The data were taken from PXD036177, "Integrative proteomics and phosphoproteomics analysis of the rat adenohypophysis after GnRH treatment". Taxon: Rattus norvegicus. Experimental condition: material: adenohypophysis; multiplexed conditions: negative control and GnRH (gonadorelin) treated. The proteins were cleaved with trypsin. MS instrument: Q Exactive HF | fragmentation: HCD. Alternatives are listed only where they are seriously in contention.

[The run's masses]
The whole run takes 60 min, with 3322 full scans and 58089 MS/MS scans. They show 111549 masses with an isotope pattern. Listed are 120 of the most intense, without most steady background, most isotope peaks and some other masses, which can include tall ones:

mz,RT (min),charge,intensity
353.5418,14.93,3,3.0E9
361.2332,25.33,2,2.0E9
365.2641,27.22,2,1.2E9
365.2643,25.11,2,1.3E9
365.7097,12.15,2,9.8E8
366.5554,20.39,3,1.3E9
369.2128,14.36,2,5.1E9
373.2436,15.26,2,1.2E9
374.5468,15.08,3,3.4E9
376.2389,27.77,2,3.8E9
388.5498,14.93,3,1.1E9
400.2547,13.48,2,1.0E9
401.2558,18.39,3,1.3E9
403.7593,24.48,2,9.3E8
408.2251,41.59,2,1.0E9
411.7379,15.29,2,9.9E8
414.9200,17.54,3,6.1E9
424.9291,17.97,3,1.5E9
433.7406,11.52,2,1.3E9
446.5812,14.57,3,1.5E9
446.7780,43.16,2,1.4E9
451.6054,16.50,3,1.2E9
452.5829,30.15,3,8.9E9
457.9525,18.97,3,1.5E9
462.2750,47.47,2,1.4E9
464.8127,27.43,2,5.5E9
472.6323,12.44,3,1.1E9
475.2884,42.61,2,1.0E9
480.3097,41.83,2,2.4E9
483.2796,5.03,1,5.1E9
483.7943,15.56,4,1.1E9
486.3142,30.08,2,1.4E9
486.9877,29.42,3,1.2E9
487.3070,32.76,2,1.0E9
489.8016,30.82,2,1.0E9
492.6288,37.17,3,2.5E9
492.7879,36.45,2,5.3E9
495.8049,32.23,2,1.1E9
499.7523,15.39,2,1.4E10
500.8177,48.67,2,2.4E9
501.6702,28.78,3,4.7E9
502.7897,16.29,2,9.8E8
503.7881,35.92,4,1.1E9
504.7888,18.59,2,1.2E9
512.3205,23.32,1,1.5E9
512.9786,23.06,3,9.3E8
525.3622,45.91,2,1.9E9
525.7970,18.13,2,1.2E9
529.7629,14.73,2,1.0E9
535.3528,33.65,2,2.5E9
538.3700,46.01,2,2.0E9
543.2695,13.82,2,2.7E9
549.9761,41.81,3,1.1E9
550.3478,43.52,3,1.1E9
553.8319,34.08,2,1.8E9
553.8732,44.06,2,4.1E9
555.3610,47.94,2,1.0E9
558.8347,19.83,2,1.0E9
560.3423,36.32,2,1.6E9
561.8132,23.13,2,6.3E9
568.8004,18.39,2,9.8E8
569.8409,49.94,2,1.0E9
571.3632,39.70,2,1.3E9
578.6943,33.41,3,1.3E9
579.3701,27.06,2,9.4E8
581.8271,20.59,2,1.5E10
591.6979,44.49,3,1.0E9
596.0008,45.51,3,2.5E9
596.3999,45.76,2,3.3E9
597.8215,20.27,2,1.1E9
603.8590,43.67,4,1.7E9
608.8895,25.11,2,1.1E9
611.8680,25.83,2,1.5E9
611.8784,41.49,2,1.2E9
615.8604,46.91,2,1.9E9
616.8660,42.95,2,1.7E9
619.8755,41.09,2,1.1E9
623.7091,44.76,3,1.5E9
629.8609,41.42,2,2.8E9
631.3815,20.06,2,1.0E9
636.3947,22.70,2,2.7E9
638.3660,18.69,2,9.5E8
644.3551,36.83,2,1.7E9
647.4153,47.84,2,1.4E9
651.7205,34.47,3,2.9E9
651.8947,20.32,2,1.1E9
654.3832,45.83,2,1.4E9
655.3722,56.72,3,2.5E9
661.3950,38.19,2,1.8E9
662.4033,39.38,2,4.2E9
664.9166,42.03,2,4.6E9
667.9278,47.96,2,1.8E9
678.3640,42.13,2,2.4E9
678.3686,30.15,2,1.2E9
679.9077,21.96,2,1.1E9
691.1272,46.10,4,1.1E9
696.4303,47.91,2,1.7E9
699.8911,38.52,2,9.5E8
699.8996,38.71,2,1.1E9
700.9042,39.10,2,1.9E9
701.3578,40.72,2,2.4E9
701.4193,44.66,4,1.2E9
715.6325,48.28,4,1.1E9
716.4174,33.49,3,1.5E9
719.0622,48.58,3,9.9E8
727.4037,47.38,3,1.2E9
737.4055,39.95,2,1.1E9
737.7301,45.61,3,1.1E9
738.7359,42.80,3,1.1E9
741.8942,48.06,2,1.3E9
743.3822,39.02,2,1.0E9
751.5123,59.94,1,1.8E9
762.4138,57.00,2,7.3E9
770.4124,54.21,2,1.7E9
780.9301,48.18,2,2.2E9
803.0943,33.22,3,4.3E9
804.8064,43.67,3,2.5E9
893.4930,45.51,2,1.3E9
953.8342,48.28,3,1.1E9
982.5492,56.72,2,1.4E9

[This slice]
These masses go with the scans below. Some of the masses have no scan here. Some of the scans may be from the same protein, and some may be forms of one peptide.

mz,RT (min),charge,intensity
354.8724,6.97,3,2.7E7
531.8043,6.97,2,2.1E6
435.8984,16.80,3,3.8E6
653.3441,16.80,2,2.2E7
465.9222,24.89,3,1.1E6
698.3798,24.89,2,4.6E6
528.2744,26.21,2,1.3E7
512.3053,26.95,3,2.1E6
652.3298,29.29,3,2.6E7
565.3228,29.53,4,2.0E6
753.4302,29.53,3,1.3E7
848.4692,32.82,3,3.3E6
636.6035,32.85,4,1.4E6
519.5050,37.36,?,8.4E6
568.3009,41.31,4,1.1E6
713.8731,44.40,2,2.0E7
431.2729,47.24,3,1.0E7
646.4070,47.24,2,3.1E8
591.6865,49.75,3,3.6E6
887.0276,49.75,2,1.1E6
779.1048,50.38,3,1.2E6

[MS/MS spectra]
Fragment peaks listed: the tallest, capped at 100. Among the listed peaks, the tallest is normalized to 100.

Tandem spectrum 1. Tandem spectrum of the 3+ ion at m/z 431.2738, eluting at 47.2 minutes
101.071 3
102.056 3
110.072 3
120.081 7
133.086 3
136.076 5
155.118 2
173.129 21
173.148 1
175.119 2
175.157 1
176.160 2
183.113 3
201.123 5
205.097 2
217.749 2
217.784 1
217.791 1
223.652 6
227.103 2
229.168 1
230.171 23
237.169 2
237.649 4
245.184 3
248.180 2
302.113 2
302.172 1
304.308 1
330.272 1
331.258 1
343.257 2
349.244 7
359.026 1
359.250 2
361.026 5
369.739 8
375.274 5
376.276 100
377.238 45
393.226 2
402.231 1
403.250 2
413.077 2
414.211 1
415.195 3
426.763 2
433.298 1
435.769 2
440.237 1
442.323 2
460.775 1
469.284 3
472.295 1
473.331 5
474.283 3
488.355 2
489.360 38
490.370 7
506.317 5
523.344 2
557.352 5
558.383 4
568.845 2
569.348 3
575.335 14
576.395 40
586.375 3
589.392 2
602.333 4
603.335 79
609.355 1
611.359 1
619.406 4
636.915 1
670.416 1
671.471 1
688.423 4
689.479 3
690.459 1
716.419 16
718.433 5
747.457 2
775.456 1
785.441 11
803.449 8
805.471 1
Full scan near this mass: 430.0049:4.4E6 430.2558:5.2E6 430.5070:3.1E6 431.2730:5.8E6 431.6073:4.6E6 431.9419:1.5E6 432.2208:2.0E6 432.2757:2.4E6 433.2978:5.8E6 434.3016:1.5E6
Top candidate: [TMT6plex]-FPELSLK[TMT6plex] (0.99)
Protein: Deaminated glutathione amidase (Nit1, Q7TQ94)
Peak annotations:
102.056 immonium E
120.081 immonium F
173.129 internal LS-CO
183.113 internal LS-H2O
201.123 internal LS
227.103 internal PE
230.171 cleaved tag
245.184 y2²⁺
349.244 a1
359.250 y1-NH3
376.276 y1
377.238 b1
489.360 y2
558.383 y3-H2O
575.335 a3
576.395 y3
603.335 b3
671.471 y4-H2O
688.423 a4
689.479 y4
716.419 b4
775.456 a5
785.441 b5-H2O
803.449 b5

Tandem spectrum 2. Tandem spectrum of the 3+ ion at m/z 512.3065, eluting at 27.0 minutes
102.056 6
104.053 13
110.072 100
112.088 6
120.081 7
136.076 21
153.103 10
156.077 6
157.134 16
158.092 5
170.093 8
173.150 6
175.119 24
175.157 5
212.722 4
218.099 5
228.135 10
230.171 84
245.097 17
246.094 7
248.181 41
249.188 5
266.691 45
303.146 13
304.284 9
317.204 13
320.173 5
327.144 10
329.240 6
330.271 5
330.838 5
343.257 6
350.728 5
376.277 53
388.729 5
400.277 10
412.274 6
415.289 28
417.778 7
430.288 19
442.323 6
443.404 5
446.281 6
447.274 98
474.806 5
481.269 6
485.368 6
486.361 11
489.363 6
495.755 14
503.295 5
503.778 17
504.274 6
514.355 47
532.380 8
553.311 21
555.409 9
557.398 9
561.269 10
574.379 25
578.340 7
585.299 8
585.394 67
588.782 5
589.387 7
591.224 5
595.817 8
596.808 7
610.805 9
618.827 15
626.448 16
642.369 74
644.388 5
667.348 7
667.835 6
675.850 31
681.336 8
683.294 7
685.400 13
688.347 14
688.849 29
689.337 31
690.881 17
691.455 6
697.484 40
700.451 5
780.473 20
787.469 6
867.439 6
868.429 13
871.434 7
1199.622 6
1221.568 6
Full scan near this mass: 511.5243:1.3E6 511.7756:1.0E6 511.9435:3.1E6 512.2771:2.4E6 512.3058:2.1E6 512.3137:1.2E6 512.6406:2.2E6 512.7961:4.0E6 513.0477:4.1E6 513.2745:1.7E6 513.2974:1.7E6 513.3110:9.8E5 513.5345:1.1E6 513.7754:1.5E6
Top candidate: [TMT6plex]-SIPDYRPTK[TMT6plex] (0.90)
Protein: Polypeptide N-acetylgalactosaminyltransferase (Galnt17, A0A9K3Y768)
Peak annotations:
112.088 immonium R-NH3
136.076 immonium Y
230.171 cleaved tag
317.204 b1
376.277 y1
412.274 b2-H2O
430.288 b2
447.274 y5²⁺
481.269 b6²⁺
553.311 y7²⁺
574.379 y3
642.369 b4

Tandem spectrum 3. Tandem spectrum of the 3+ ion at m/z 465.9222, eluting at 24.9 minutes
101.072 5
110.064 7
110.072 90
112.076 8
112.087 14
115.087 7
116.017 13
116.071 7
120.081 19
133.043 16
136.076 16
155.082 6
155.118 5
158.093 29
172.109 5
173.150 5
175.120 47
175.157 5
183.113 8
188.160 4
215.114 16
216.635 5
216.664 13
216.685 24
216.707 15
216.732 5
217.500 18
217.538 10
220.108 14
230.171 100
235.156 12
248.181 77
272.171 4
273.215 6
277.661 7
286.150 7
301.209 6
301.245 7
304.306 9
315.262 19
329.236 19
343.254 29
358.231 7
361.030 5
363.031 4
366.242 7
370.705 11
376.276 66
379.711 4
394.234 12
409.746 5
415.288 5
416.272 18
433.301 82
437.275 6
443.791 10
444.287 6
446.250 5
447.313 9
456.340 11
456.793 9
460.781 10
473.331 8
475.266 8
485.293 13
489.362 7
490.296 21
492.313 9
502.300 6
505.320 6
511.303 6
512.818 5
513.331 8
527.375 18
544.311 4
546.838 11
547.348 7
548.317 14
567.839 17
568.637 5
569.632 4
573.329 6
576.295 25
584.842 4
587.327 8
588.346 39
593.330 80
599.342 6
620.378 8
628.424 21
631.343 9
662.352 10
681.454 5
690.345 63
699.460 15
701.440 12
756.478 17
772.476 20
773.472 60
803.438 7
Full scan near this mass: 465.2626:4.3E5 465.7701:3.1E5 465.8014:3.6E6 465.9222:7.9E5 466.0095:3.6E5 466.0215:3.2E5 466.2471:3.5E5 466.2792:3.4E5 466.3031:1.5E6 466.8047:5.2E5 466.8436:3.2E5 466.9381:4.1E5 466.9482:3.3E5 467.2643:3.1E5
Top candidate: [TMT6plex]-VSC[Carbamidomethyl]NIC[Carbamidomethyl]GK[TMT6plex] (0.99)
Protein: Vascular endothelial zinc finger 1 (Vezf1, A0A8I5ZLS0)
Peak annotations:
133.043 immonium C(cam)
230.171 cleaved tag
301.245 a1
329.236 b1
376.276 y1
415.288 y2-H2O
416.272 b2
433.301 y2
548.317 a3
576.295 b3
593.330 y3
662.352 a4
690.345 b4
803.438 b5

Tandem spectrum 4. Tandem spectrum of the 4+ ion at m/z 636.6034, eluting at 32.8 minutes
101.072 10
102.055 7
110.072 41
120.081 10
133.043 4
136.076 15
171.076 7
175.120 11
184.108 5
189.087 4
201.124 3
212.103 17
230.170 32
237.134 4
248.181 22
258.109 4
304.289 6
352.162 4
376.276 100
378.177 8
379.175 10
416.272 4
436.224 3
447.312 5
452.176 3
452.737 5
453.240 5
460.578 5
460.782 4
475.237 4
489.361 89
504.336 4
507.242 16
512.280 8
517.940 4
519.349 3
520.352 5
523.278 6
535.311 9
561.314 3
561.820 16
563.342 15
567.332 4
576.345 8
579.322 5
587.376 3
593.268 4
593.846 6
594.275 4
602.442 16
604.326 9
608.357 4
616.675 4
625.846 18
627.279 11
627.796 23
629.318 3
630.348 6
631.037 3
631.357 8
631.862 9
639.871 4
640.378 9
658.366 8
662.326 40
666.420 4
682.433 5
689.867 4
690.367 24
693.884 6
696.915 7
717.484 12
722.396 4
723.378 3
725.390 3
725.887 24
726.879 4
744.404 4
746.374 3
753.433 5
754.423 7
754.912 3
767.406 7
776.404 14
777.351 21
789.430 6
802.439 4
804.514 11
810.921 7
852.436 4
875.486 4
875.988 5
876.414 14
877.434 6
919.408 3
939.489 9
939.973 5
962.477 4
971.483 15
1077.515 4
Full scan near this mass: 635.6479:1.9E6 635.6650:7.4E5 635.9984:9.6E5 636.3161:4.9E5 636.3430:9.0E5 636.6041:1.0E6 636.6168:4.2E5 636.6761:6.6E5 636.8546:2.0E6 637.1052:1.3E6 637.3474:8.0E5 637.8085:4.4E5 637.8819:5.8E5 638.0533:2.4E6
Top candidate: [TMT6plex]-M[Oxidation]K[TMT6plex]DSSVQEATSTSDILK[TMT6plex] (0.99)
Protein: Serine and arginine repetitive matrix 1 (Srrm1, F7FND9)
Peak annotations:
101.072 immonium Q
102.055 immonium E
230.170 cleaved tag
376.276 y1
453.240 y15⁴⁺
489.361 y2
512.280 b5²⁺
561.820 b6²⁺
602.442 y3
625.846 b7²⁺
690.367 b8²⁺
717.484 y4
725.887 b9²⁺
767.406 b10-H2O²⁺
776.404 b10²⁺
804.514 y5
810.921 b11-H2O²⁺
962.477 b14-H2O²⁺
971.483 b14²⁺

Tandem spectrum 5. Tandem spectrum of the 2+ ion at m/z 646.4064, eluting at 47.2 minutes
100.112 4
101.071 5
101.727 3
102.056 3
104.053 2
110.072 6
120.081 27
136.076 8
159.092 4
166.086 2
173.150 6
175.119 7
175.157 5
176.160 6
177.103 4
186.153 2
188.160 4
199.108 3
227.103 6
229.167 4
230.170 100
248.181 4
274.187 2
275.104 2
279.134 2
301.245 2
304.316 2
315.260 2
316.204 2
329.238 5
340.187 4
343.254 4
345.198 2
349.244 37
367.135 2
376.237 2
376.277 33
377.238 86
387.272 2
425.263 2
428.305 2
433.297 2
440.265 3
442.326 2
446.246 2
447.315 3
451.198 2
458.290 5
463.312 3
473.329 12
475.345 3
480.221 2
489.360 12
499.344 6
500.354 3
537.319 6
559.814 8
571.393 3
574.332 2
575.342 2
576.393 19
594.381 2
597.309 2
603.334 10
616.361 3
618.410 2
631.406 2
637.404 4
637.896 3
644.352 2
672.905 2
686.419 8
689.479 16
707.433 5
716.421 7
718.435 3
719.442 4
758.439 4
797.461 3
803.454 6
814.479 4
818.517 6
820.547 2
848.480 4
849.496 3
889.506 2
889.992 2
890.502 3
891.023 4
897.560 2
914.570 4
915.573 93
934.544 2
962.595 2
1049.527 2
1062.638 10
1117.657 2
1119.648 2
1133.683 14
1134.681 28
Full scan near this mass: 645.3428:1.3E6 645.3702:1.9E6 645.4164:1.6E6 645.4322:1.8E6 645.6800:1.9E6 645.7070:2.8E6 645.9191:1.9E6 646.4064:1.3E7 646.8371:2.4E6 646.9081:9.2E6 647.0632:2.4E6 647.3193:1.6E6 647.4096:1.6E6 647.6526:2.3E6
Same neutral mass as scan 1, at another charge and at about the same time. The peaks in common include that scan's b1, b3, b4, b5, y1, y2, y3 and y4.
Top candidate: [TMT6plex]-FPELSLK[TMT6plex] (0.99)
Protein: Deaminated glutathione amidase (Nit1, Q7TQ94)
Peak annotations:
102.056 immonium E
120.081 immonium F
199.108 internal PE-CO
227.103 internal PE
230.170 cleaved tag
340.187 internal PEL
349.244 a1
376.277 y1
377.238 b1
458.290 y6²⁺
489.360 y2
575.342 a3
576.393 y3
603.334 b3
637.404 precursor-H2O²⁺
637.896 precursor-NH3²⁺
689.479 y4
716.421 b4
803.454 b5
818.517 y5
897.560 y6-H2O
915.573 y6

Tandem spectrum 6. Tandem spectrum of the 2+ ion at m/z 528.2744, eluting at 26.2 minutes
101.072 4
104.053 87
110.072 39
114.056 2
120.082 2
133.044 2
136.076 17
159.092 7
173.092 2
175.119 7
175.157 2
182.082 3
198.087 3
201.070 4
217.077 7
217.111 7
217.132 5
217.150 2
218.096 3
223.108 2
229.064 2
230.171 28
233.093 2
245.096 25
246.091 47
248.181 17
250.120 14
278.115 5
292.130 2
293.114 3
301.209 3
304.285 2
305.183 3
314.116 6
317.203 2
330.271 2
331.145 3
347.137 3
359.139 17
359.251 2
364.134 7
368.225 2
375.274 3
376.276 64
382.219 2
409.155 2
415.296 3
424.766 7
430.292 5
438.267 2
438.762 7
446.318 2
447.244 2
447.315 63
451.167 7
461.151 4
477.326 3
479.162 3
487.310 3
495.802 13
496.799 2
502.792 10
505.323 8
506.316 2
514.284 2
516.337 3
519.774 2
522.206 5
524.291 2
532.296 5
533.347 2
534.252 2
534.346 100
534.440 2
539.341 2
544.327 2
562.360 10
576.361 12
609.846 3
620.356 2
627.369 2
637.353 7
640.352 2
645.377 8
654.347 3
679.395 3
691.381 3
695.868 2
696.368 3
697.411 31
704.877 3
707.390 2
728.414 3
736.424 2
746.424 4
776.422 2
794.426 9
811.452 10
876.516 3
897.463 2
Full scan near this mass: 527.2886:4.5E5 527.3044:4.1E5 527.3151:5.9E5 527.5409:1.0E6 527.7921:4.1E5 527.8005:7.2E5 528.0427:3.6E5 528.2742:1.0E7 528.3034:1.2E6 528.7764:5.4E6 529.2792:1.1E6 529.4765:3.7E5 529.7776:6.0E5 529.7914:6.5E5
Top candidate: [Acetyl]-AMNYSAK[TMT6plex] (0.99)
Protein: Cell cycle control protein 50A (Tmem30a, Q6AY41)
Peak annotations:
104.053 immonium M
114.056 b1
136.076 immonium Y
218.096 internal MN-CO
230.171 cleaved tag
245.096 b2
246.091 internal MN
250.120 internal NY-CO
278.115 internal NY
331.145 a3
359.139 b3
359.251 y1-NH3
376.276 y1
409.155 internal MNY
447.315 y2
516.337 y3-H2O
522.206 b4
534.346 y3
679.395 y4-H2O
697.411 y4
794.426 y5-NH3
811.452 y5

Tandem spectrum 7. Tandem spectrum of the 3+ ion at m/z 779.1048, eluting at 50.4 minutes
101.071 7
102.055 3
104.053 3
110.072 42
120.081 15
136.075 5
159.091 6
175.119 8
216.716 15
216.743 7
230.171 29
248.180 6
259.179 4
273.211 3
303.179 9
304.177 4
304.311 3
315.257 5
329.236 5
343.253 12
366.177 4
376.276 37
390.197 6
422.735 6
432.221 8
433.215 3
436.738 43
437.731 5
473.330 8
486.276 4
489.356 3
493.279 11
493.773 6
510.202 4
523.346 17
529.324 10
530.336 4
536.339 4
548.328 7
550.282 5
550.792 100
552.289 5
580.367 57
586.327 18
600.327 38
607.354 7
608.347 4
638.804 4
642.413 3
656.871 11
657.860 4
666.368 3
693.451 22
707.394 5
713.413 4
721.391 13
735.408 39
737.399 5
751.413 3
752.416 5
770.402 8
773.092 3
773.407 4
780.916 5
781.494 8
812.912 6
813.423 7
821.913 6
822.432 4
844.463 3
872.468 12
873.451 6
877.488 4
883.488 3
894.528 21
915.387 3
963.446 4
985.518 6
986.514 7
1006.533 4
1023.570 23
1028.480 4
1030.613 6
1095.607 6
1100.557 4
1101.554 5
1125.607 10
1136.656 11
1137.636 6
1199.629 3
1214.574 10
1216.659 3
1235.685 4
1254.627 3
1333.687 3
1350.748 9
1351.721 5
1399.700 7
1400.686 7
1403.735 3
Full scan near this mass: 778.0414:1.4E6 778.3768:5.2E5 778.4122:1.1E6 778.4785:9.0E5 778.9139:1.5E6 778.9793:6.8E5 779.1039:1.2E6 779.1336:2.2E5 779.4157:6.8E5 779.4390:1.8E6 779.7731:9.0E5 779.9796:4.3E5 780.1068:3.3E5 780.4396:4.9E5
Top candidate: [TMT6plex]-VFMQHIDVLENSLGFK[TMT6plex] (0.99)
Protein: Major urinary protein (P02761)
Peak annotations:
101.071 immonium Q
102.055 immonium E
104.053 immonium M
110.072 immonium H
120.081 immonium F
230.171 cleaved tag
329.236 b1
366.177 internal HID
376.276 y1
436.738 b5²⁺
493.279 b6²⁺
523.346 y2
550.792 b7²⁺
580.367 y3
600.327 b8²⁺
607.354 b3
656.871 b9²⁺
693.451 y4
721.391 b10²⁺
735.408 b4
813.423 b12-NH3²⁺
872.468 b5
894.528 y6
1023.570 y7
1136.656 y8
1350.748 y10

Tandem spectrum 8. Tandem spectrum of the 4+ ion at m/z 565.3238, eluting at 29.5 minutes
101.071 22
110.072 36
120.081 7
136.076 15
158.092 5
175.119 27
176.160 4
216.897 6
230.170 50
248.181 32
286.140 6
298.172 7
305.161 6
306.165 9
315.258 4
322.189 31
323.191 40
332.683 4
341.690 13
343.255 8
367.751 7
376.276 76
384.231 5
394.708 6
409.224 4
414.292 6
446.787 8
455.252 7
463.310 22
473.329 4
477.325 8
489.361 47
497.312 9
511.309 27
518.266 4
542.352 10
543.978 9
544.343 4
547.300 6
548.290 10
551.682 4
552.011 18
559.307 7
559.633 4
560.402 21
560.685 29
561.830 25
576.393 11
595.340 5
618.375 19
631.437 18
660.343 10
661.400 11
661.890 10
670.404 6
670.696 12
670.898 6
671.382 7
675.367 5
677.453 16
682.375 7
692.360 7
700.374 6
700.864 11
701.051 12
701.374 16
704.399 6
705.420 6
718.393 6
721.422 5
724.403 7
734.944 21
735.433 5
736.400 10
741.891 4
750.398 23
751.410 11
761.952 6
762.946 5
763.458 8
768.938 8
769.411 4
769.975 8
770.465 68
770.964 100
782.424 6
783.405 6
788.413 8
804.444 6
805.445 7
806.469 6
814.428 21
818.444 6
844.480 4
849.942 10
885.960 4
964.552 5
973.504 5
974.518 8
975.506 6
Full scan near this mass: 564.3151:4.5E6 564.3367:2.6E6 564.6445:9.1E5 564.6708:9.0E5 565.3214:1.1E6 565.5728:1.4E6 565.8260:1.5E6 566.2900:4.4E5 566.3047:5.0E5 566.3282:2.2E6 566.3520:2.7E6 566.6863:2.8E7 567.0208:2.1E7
Top candidate: [TMT6plex]-LAQQM[Oxidation]ENRPSVQAALK[TMT6plex] (0.99)
Protein: Chromatin target of PRMT1-like 1 (Chtopl1, M0RDD7)
Peak annotations:
101.071 immonium Q
230.170 cleaved tag
315.258 a1
343.255 b1
376.276 y1
414.292 b2
489.361 y2
542.352 b3
560.402 y3
631.437 y4
670.404 b4
700.864 b10²⁺
721.422 y11²⁺
741.891 b11-NH3²⁺
750.398 b11²⁺
814.428 b12²⁺
849.942 b13²⁺

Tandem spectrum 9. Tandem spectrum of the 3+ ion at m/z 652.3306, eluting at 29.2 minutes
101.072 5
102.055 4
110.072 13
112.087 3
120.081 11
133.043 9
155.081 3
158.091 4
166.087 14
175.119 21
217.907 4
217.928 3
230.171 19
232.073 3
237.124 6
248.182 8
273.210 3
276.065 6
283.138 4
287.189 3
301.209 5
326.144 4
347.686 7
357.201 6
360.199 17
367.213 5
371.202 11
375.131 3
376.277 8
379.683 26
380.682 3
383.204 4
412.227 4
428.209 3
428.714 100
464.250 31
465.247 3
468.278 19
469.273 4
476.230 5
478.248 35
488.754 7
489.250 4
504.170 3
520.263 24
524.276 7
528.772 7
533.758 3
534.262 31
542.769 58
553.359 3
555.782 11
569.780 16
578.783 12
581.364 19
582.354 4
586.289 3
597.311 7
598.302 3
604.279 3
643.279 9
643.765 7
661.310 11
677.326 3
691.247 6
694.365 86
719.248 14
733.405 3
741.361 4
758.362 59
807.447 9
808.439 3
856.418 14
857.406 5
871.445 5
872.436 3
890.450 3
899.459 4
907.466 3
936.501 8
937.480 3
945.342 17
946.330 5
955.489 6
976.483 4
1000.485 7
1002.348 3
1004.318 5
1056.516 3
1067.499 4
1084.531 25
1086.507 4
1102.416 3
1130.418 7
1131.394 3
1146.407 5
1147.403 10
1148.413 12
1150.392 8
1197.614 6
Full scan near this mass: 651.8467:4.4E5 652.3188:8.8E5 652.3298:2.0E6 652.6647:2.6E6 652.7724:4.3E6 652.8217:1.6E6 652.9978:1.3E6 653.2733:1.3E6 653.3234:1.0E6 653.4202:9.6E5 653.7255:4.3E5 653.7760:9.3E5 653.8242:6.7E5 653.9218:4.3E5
Top candidate: [TMT6plex]-THLC[Carbamidomethyl]DVEIPGQGPM[Oxidation]R (0.99)
Protein: Deaminated glutathione amidase (Nit1, Q7TQ94)
Peak annotations:
101.072 immonium Q
102.055 immonium E
110.072 immonium H
112.087 immonium R-NH3
133.043 immonium C(cam)
155.081 internal PG
158.091 y1-NH3
175.119 y1
230.171 cleaved tag
276.065 internal C[Carbamidomethyl]D
283.138 internal PGQ
347.686 y7-CH4SO²⁺
371.202 b4²⁺
379.683 y7²⁺
428.714 b5²⁺
468.278 b2
476.230 y4
478.248 b6²⁺
542.769 b7²⁺
581.364 b3
597.311 y6-CH4SO
661.310 y6
694.365 y7-CH4SO
758.362 y7
807.447 y8-CH4SO
856.418 b5
871.445 y8
937.480 b6-H2O
955.489 b6
1000.485 y9
1084.531 b7
1197.614 b8

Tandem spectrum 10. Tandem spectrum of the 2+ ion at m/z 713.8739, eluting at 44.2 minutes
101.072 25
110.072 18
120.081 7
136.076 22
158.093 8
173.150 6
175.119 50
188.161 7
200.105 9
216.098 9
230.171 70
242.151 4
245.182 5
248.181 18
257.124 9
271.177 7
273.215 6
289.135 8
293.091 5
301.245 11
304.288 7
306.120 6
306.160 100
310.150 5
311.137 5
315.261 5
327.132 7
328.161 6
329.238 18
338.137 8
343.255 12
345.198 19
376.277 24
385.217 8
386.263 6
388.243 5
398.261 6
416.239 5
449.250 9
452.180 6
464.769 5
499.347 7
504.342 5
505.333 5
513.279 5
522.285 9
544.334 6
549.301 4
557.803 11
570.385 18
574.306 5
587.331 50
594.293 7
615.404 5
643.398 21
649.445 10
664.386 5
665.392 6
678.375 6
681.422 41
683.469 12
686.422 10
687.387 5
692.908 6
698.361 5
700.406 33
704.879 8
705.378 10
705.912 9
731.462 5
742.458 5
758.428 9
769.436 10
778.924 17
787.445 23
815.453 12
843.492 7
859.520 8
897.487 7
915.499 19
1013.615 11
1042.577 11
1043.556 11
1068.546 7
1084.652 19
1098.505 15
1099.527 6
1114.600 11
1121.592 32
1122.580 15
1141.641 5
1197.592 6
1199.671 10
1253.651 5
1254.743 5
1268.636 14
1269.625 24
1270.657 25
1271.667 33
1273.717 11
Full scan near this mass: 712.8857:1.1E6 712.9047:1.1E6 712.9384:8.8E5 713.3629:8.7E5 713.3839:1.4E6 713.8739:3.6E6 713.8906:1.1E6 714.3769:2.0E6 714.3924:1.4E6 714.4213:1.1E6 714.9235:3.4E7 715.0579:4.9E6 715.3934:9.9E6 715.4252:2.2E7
Top candidate: [TMT6plex]-VGLAIC[Carbamidomethyl]YDMR (0.99)
Protein: Deaminated glutathione amidase (Nit1, Q7TQ94)
Peak annotations:
136.076 immonium Y
158.093 y1-NH3
175.119 y1
230.171 cleaved tag
242.151 internal GLA
289.135 y2-NH3
301.245 a1
306.160 y2
329.238 b1
386.263 b2
499.347 b3
570.385 b4
683.469 b5
704.879 precursor-H2O²⁺
705.378 precursor-H2O²⁺ isotope
843.492 b6
1098.505 y9
1121.592 b8

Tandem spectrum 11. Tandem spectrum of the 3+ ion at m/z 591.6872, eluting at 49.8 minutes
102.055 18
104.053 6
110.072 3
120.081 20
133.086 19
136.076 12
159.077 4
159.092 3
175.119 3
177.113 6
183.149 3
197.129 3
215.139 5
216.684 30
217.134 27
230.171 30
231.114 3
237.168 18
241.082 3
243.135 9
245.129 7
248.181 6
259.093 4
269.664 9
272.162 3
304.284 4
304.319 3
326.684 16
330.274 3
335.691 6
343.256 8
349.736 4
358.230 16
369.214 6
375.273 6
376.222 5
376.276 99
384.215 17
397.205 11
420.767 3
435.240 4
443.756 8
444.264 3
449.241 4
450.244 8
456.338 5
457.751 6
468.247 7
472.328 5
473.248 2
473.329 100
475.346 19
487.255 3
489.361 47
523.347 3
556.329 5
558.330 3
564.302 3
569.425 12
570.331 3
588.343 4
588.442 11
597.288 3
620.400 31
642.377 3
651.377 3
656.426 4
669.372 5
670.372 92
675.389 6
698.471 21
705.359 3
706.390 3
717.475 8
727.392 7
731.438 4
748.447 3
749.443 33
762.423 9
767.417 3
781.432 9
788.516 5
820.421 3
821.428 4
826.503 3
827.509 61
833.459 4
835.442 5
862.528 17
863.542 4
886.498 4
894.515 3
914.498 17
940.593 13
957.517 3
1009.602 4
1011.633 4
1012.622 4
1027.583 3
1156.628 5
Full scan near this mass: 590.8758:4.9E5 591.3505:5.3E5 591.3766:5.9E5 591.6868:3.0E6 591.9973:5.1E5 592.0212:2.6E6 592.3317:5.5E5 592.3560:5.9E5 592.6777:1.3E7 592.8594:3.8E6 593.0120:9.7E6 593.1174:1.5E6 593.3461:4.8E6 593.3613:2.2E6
Top candidate: [TMT6plex]-ILLEELASSDPK[TMT6plex] (0.99)
Protein: [histone H3]-dimethyl-L-lysine(36) demethylase (Kdm2a, A6HYX1)
Peak annotations:
102.055 immonium E
230.171 cleaved tag
237.168 y2²⁺
272.162 internal LAS
343.256 b1
376.276 y1
456.338 b2
473.329 y2
569.425 b3
675.389 y4
698.471 b4
762.423 y5
827.509 b5
833.459 y6
940.593 b6
1011.633 b7

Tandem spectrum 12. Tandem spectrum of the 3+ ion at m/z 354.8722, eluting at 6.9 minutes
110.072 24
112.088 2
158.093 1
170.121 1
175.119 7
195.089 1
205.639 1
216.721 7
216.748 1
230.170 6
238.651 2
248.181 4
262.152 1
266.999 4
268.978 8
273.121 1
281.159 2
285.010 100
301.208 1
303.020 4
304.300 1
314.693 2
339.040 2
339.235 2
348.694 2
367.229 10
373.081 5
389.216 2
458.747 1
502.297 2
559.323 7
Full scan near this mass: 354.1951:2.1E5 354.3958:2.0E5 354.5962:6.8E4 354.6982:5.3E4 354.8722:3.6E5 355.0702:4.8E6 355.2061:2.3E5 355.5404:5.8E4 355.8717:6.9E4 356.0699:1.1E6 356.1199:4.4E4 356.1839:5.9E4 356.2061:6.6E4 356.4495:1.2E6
Top candidate: [TMT6plex]-HHGLVDR (0.99)
Protein: CREB-regulated transcription coactivator 1 (Crtc1, Q157S1)
Peak annotations:
110.072 immonium H
112.088 immonium R-NH3
158.093 y1-NH3
175.119 y1
230.170 cleaved tag
273.121 y2-NH3
281.159 b3²⁺
339.235 a1
348.694 y6²⁺
367.229 b1
389.216 y3
502.297 y4
559.323 y5

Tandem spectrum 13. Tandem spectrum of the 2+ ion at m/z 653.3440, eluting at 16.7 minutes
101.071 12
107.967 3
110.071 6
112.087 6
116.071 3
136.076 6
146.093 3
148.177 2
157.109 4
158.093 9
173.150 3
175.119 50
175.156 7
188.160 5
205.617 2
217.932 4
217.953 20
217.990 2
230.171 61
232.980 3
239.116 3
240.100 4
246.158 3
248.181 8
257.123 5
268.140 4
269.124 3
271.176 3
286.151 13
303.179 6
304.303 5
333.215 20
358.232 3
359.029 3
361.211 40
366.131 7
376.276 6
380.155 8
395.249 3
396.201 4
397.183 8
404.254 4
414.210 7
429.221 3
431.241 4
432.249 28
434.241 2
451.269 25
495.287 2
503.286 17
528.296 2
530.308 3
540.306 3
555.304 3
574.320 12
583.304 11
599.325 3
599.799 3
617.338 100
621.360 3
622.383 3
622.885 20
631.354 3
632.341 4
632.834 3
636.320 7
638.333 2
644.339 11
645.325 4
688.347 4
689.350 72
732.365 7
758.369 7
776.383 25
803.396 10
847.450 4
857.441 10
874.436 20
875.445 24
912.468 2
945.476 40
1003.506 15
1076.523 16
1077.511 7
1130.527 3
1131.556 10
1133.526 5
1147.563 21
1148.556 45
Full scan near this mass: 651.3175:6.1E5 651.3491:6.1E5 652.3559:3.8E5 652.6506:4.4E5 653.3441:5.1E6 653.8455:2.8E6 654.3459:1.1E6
Top candidate: [TMT6plex]-MAAADSVQQR (0.99)
Protein: Serine and arginine repetitive matrix 1 (Srrm1, F7FND9)
Peak annotations:
101.071 immonium Q
112.087 immonium R-NH3
157.109 y1-H2O
158.093 y1-NH3
175.119 y1
230.171 cleaved tag
257.123 internal QQ
286.151 y2-NH3
303.179 y2
333.215 a1
361.211 b1
404.254 a2
414.210 y3-NH3
431.241 y3
432.249 b2
503.286 b3
530.308 y4
574.320 b4
599.325 y5-H2O
617.338 y5
644.339 precursor-H2O²⁺
689.350 b5
732.365 y6
758.369 b6-H2O
776.383 b6
803.396 y7
847.450 a7
857.441 b7-H2O
874.436 y8
875.445 b7
945.476 y9
1003.506 b8
1131.556 b9

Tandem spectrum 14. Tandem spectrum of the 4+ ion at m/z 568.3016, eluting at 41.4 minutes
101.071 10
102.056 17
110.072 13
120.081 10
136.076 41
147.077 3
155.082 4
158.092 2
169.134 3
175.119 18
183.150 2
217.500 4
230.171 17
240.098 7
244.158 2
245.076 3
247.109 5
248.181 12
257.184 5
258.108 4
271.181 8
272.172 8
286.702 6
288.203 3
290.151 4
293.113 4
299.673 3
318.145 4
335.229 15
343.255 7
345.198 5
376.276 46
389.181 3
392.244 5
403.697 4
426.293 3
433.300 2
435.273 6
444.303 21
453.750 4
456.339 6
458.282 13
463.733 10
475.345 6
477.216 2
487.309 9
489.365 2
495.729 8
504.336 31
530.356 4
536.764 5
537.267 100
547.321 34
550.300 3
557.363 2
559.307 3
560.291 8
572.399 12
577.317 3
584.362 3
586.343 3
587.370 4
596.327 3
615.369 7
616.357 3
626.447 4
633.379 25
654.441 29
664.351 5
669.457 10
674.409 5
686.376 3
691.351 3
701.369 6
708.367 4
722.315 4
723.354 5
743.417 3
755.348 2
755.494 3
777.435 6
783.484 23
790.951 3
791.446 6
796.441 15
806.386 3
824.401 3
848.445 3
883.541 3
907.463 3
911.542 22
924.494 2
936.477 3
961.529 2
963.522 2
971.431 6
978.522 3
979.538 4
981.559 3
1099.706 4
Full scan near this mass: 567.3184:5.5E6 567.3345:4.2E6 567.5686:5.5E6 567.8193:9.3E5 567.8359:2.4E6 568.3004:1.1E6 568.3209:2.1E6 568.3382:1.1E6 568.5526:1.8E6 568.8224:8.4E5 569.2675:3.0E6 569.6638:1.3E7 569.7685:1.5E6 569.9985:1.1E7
Top candidate: [TMT6plex]-ESNYTM[Oxidation]PGYALEPPVK[TMT6plex] (0.99)
Protein: Deaminated glutathione amidase (Nit1, Q7TQ94)
Peak annotations:
102.056 immonium E
136.076 immonium Y
230.171 cleaved tag
286.702 y3²⁺
335.229 y4²⁺
376.276 y1
475.345 y2
560.291 b3
572.399 y3
669.457 y4
723.354 b4
806.386 b5-H2O
824.401 b5
971.431 b6

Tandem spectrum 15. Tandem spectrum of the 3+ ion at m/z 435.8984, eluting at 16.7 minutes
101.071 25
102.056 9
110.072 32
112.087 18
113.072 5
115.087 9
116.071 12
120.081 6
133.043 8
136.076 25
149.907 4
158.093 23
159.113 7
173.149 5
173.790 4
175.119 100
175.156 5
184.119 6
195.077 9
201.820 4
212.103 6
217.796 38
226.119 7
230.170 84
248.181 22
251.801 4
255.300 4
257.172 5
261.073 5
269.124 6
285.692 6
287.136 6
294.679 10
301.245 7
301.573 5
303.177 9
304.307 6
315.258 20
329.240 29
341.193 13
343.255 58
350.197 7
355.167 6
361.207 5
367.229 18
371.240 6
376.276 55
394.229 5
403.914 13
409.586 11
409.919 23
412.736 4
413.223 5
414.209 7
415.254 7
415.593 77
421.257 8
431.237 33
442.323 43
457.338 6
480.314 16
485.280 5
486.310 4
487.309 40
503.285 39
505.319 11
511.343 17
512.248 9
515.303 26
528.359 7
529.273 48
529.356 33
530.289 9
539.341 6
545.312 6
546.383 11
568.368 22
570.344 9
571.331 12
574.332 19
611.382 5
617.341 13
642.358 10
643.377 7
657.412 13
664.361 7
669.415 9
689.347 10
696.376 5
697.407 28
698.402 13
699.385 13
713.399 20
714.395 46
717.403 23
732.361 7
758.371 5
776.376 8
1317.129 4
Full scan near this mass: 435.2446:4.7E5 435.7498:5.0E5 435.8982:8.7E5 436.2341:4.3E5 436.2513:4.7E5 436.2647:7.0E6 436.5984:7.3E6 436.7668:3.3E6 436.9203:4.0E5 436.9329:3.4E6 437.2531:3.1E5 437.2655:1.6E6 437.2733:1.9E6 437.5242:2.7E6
The same neutral mass as scan 13, in a different charge state and at about the same time. The peaks in common include that scan's b4, b5, b6, y1, y2, y3, y5 and y6.
Top candidate: [TMT6plex]-MAAADSVQQR (0.99)
Protein: Serine and arginine repetitive matrix 1 (Srrm1, F7FND9)
Peak annotations:
101.071 immonium Q
112.087 immonium R-NH3
158.093 y1-NH3
175.119 y1
230.170 cleaved tag
303.177 y2
361.207 b1
413.223 y3-H2O
414.209 y3-NH3
431.237 y3
485.280 b3-H2O
503.285 b3
574.332 b4
617.341 y5
689.347 b5
732.361 y6
758.371 b6-H2O
776.376 b6

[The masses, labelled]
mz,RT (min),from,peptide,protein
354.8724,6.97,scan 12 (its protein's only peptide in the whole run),[TMT6plex]-HHGLVDR,Crtc1 (rests on one peptide)
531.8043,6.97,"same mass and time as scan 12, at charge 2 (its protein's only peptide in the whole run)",[TMT6plex]-HHGLVDR,Crtc1 (rests on one peptide)
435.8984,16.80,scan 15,[TMT6plex]-MAAADSVQQR,Srrm1
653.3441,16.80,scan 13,[TMT6plex]-MAAADSVQQR,Srrm1
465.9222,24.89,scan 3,[TMT6plex]-VSC[Carbamidomethyl]NIC[Carbamidomethyl]GK[TMT6plex],Vezf1
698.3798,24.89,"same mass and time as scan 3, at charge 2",[TMT6plex]-VSC[Carbamidomethyl]NIC[Carbamidomethyl]GK[TMT6plex],Vezf1
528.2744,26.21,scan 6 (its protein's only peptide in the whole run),[Acetyl]-AMNYSAK[TMT6plex],Tmem30a (rests on one peptide)
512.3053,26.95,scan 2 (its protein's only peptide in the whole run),[TMT6plex]-SIPDYRPTK[TMT6plex],Galnt17 (rests on one peptide)
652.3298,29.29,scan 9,[TMT6plex]-THLC[Carbamidomethyl]DVEIPGQGPM[Oxidation]R,Nit1
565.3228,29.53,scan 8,[TMT6plex]-LAQQM[Oxidation]ENRPSVQAALK[TMT6plex],Chtopl1
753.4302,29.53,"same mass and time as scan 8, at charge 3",[TMT6plex]-LAQQM[Oxidation]ENRPSVQAALK[TMT6plex],Chtopl1
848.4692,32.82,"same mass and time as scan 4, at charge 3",[TMT6plex]-M[Oxidation]K[TMT6plex]DSSVQEATSTSDILK[TMT6plex],Srrm1
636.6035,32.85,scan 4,[TMT6plex]-M[Oxidation]K[TMT6plex]DSSVQEATSTSDILK[TMT6plex],Srrm1
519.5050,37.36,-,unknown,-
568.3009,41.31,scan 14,[TMT6plex]-ESNYTM[Oxidation]PGYALEPPVK[TMT6plex],Nit1
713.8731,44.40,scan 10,[TMT6plex]-VGLAIC[Carbamidomethyl]YDMR,Nit1
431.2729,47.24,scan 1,[TMT6plex]-FPELSLK[TMT6plex],Nit1
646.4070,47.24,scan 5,[TMT6plex]-FPELSLK[TMT6plex],Nit1
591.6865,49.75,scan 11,[TMT6plex]-ILLEELASSDPK[TMT6plex],Kdm2a
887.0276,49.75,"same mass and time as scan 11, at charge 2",[TMT6plex]-ILLEELASSDPK[TMT6plex],Kdm2a
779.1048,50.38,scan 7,[TMT6plex]-VFMQHIDVLENSLGFK[TMT6plex],Major urinary protein (P02761)

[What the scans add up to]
- Scans 1, 5, 9, 10 and 14: 4 peptides of Deaminated glutathione amidase (Nit1, Q7TQ94). These scans cover residues 163-193 and 199-215 of its 327 residues.
- Scans 4, 13 and 15: 2 peptides of Serine and arginine repetitive matrix 1 (Srrm1, F7FND9). These scans cover residues 230-246 and 471-480 of its 922 residues.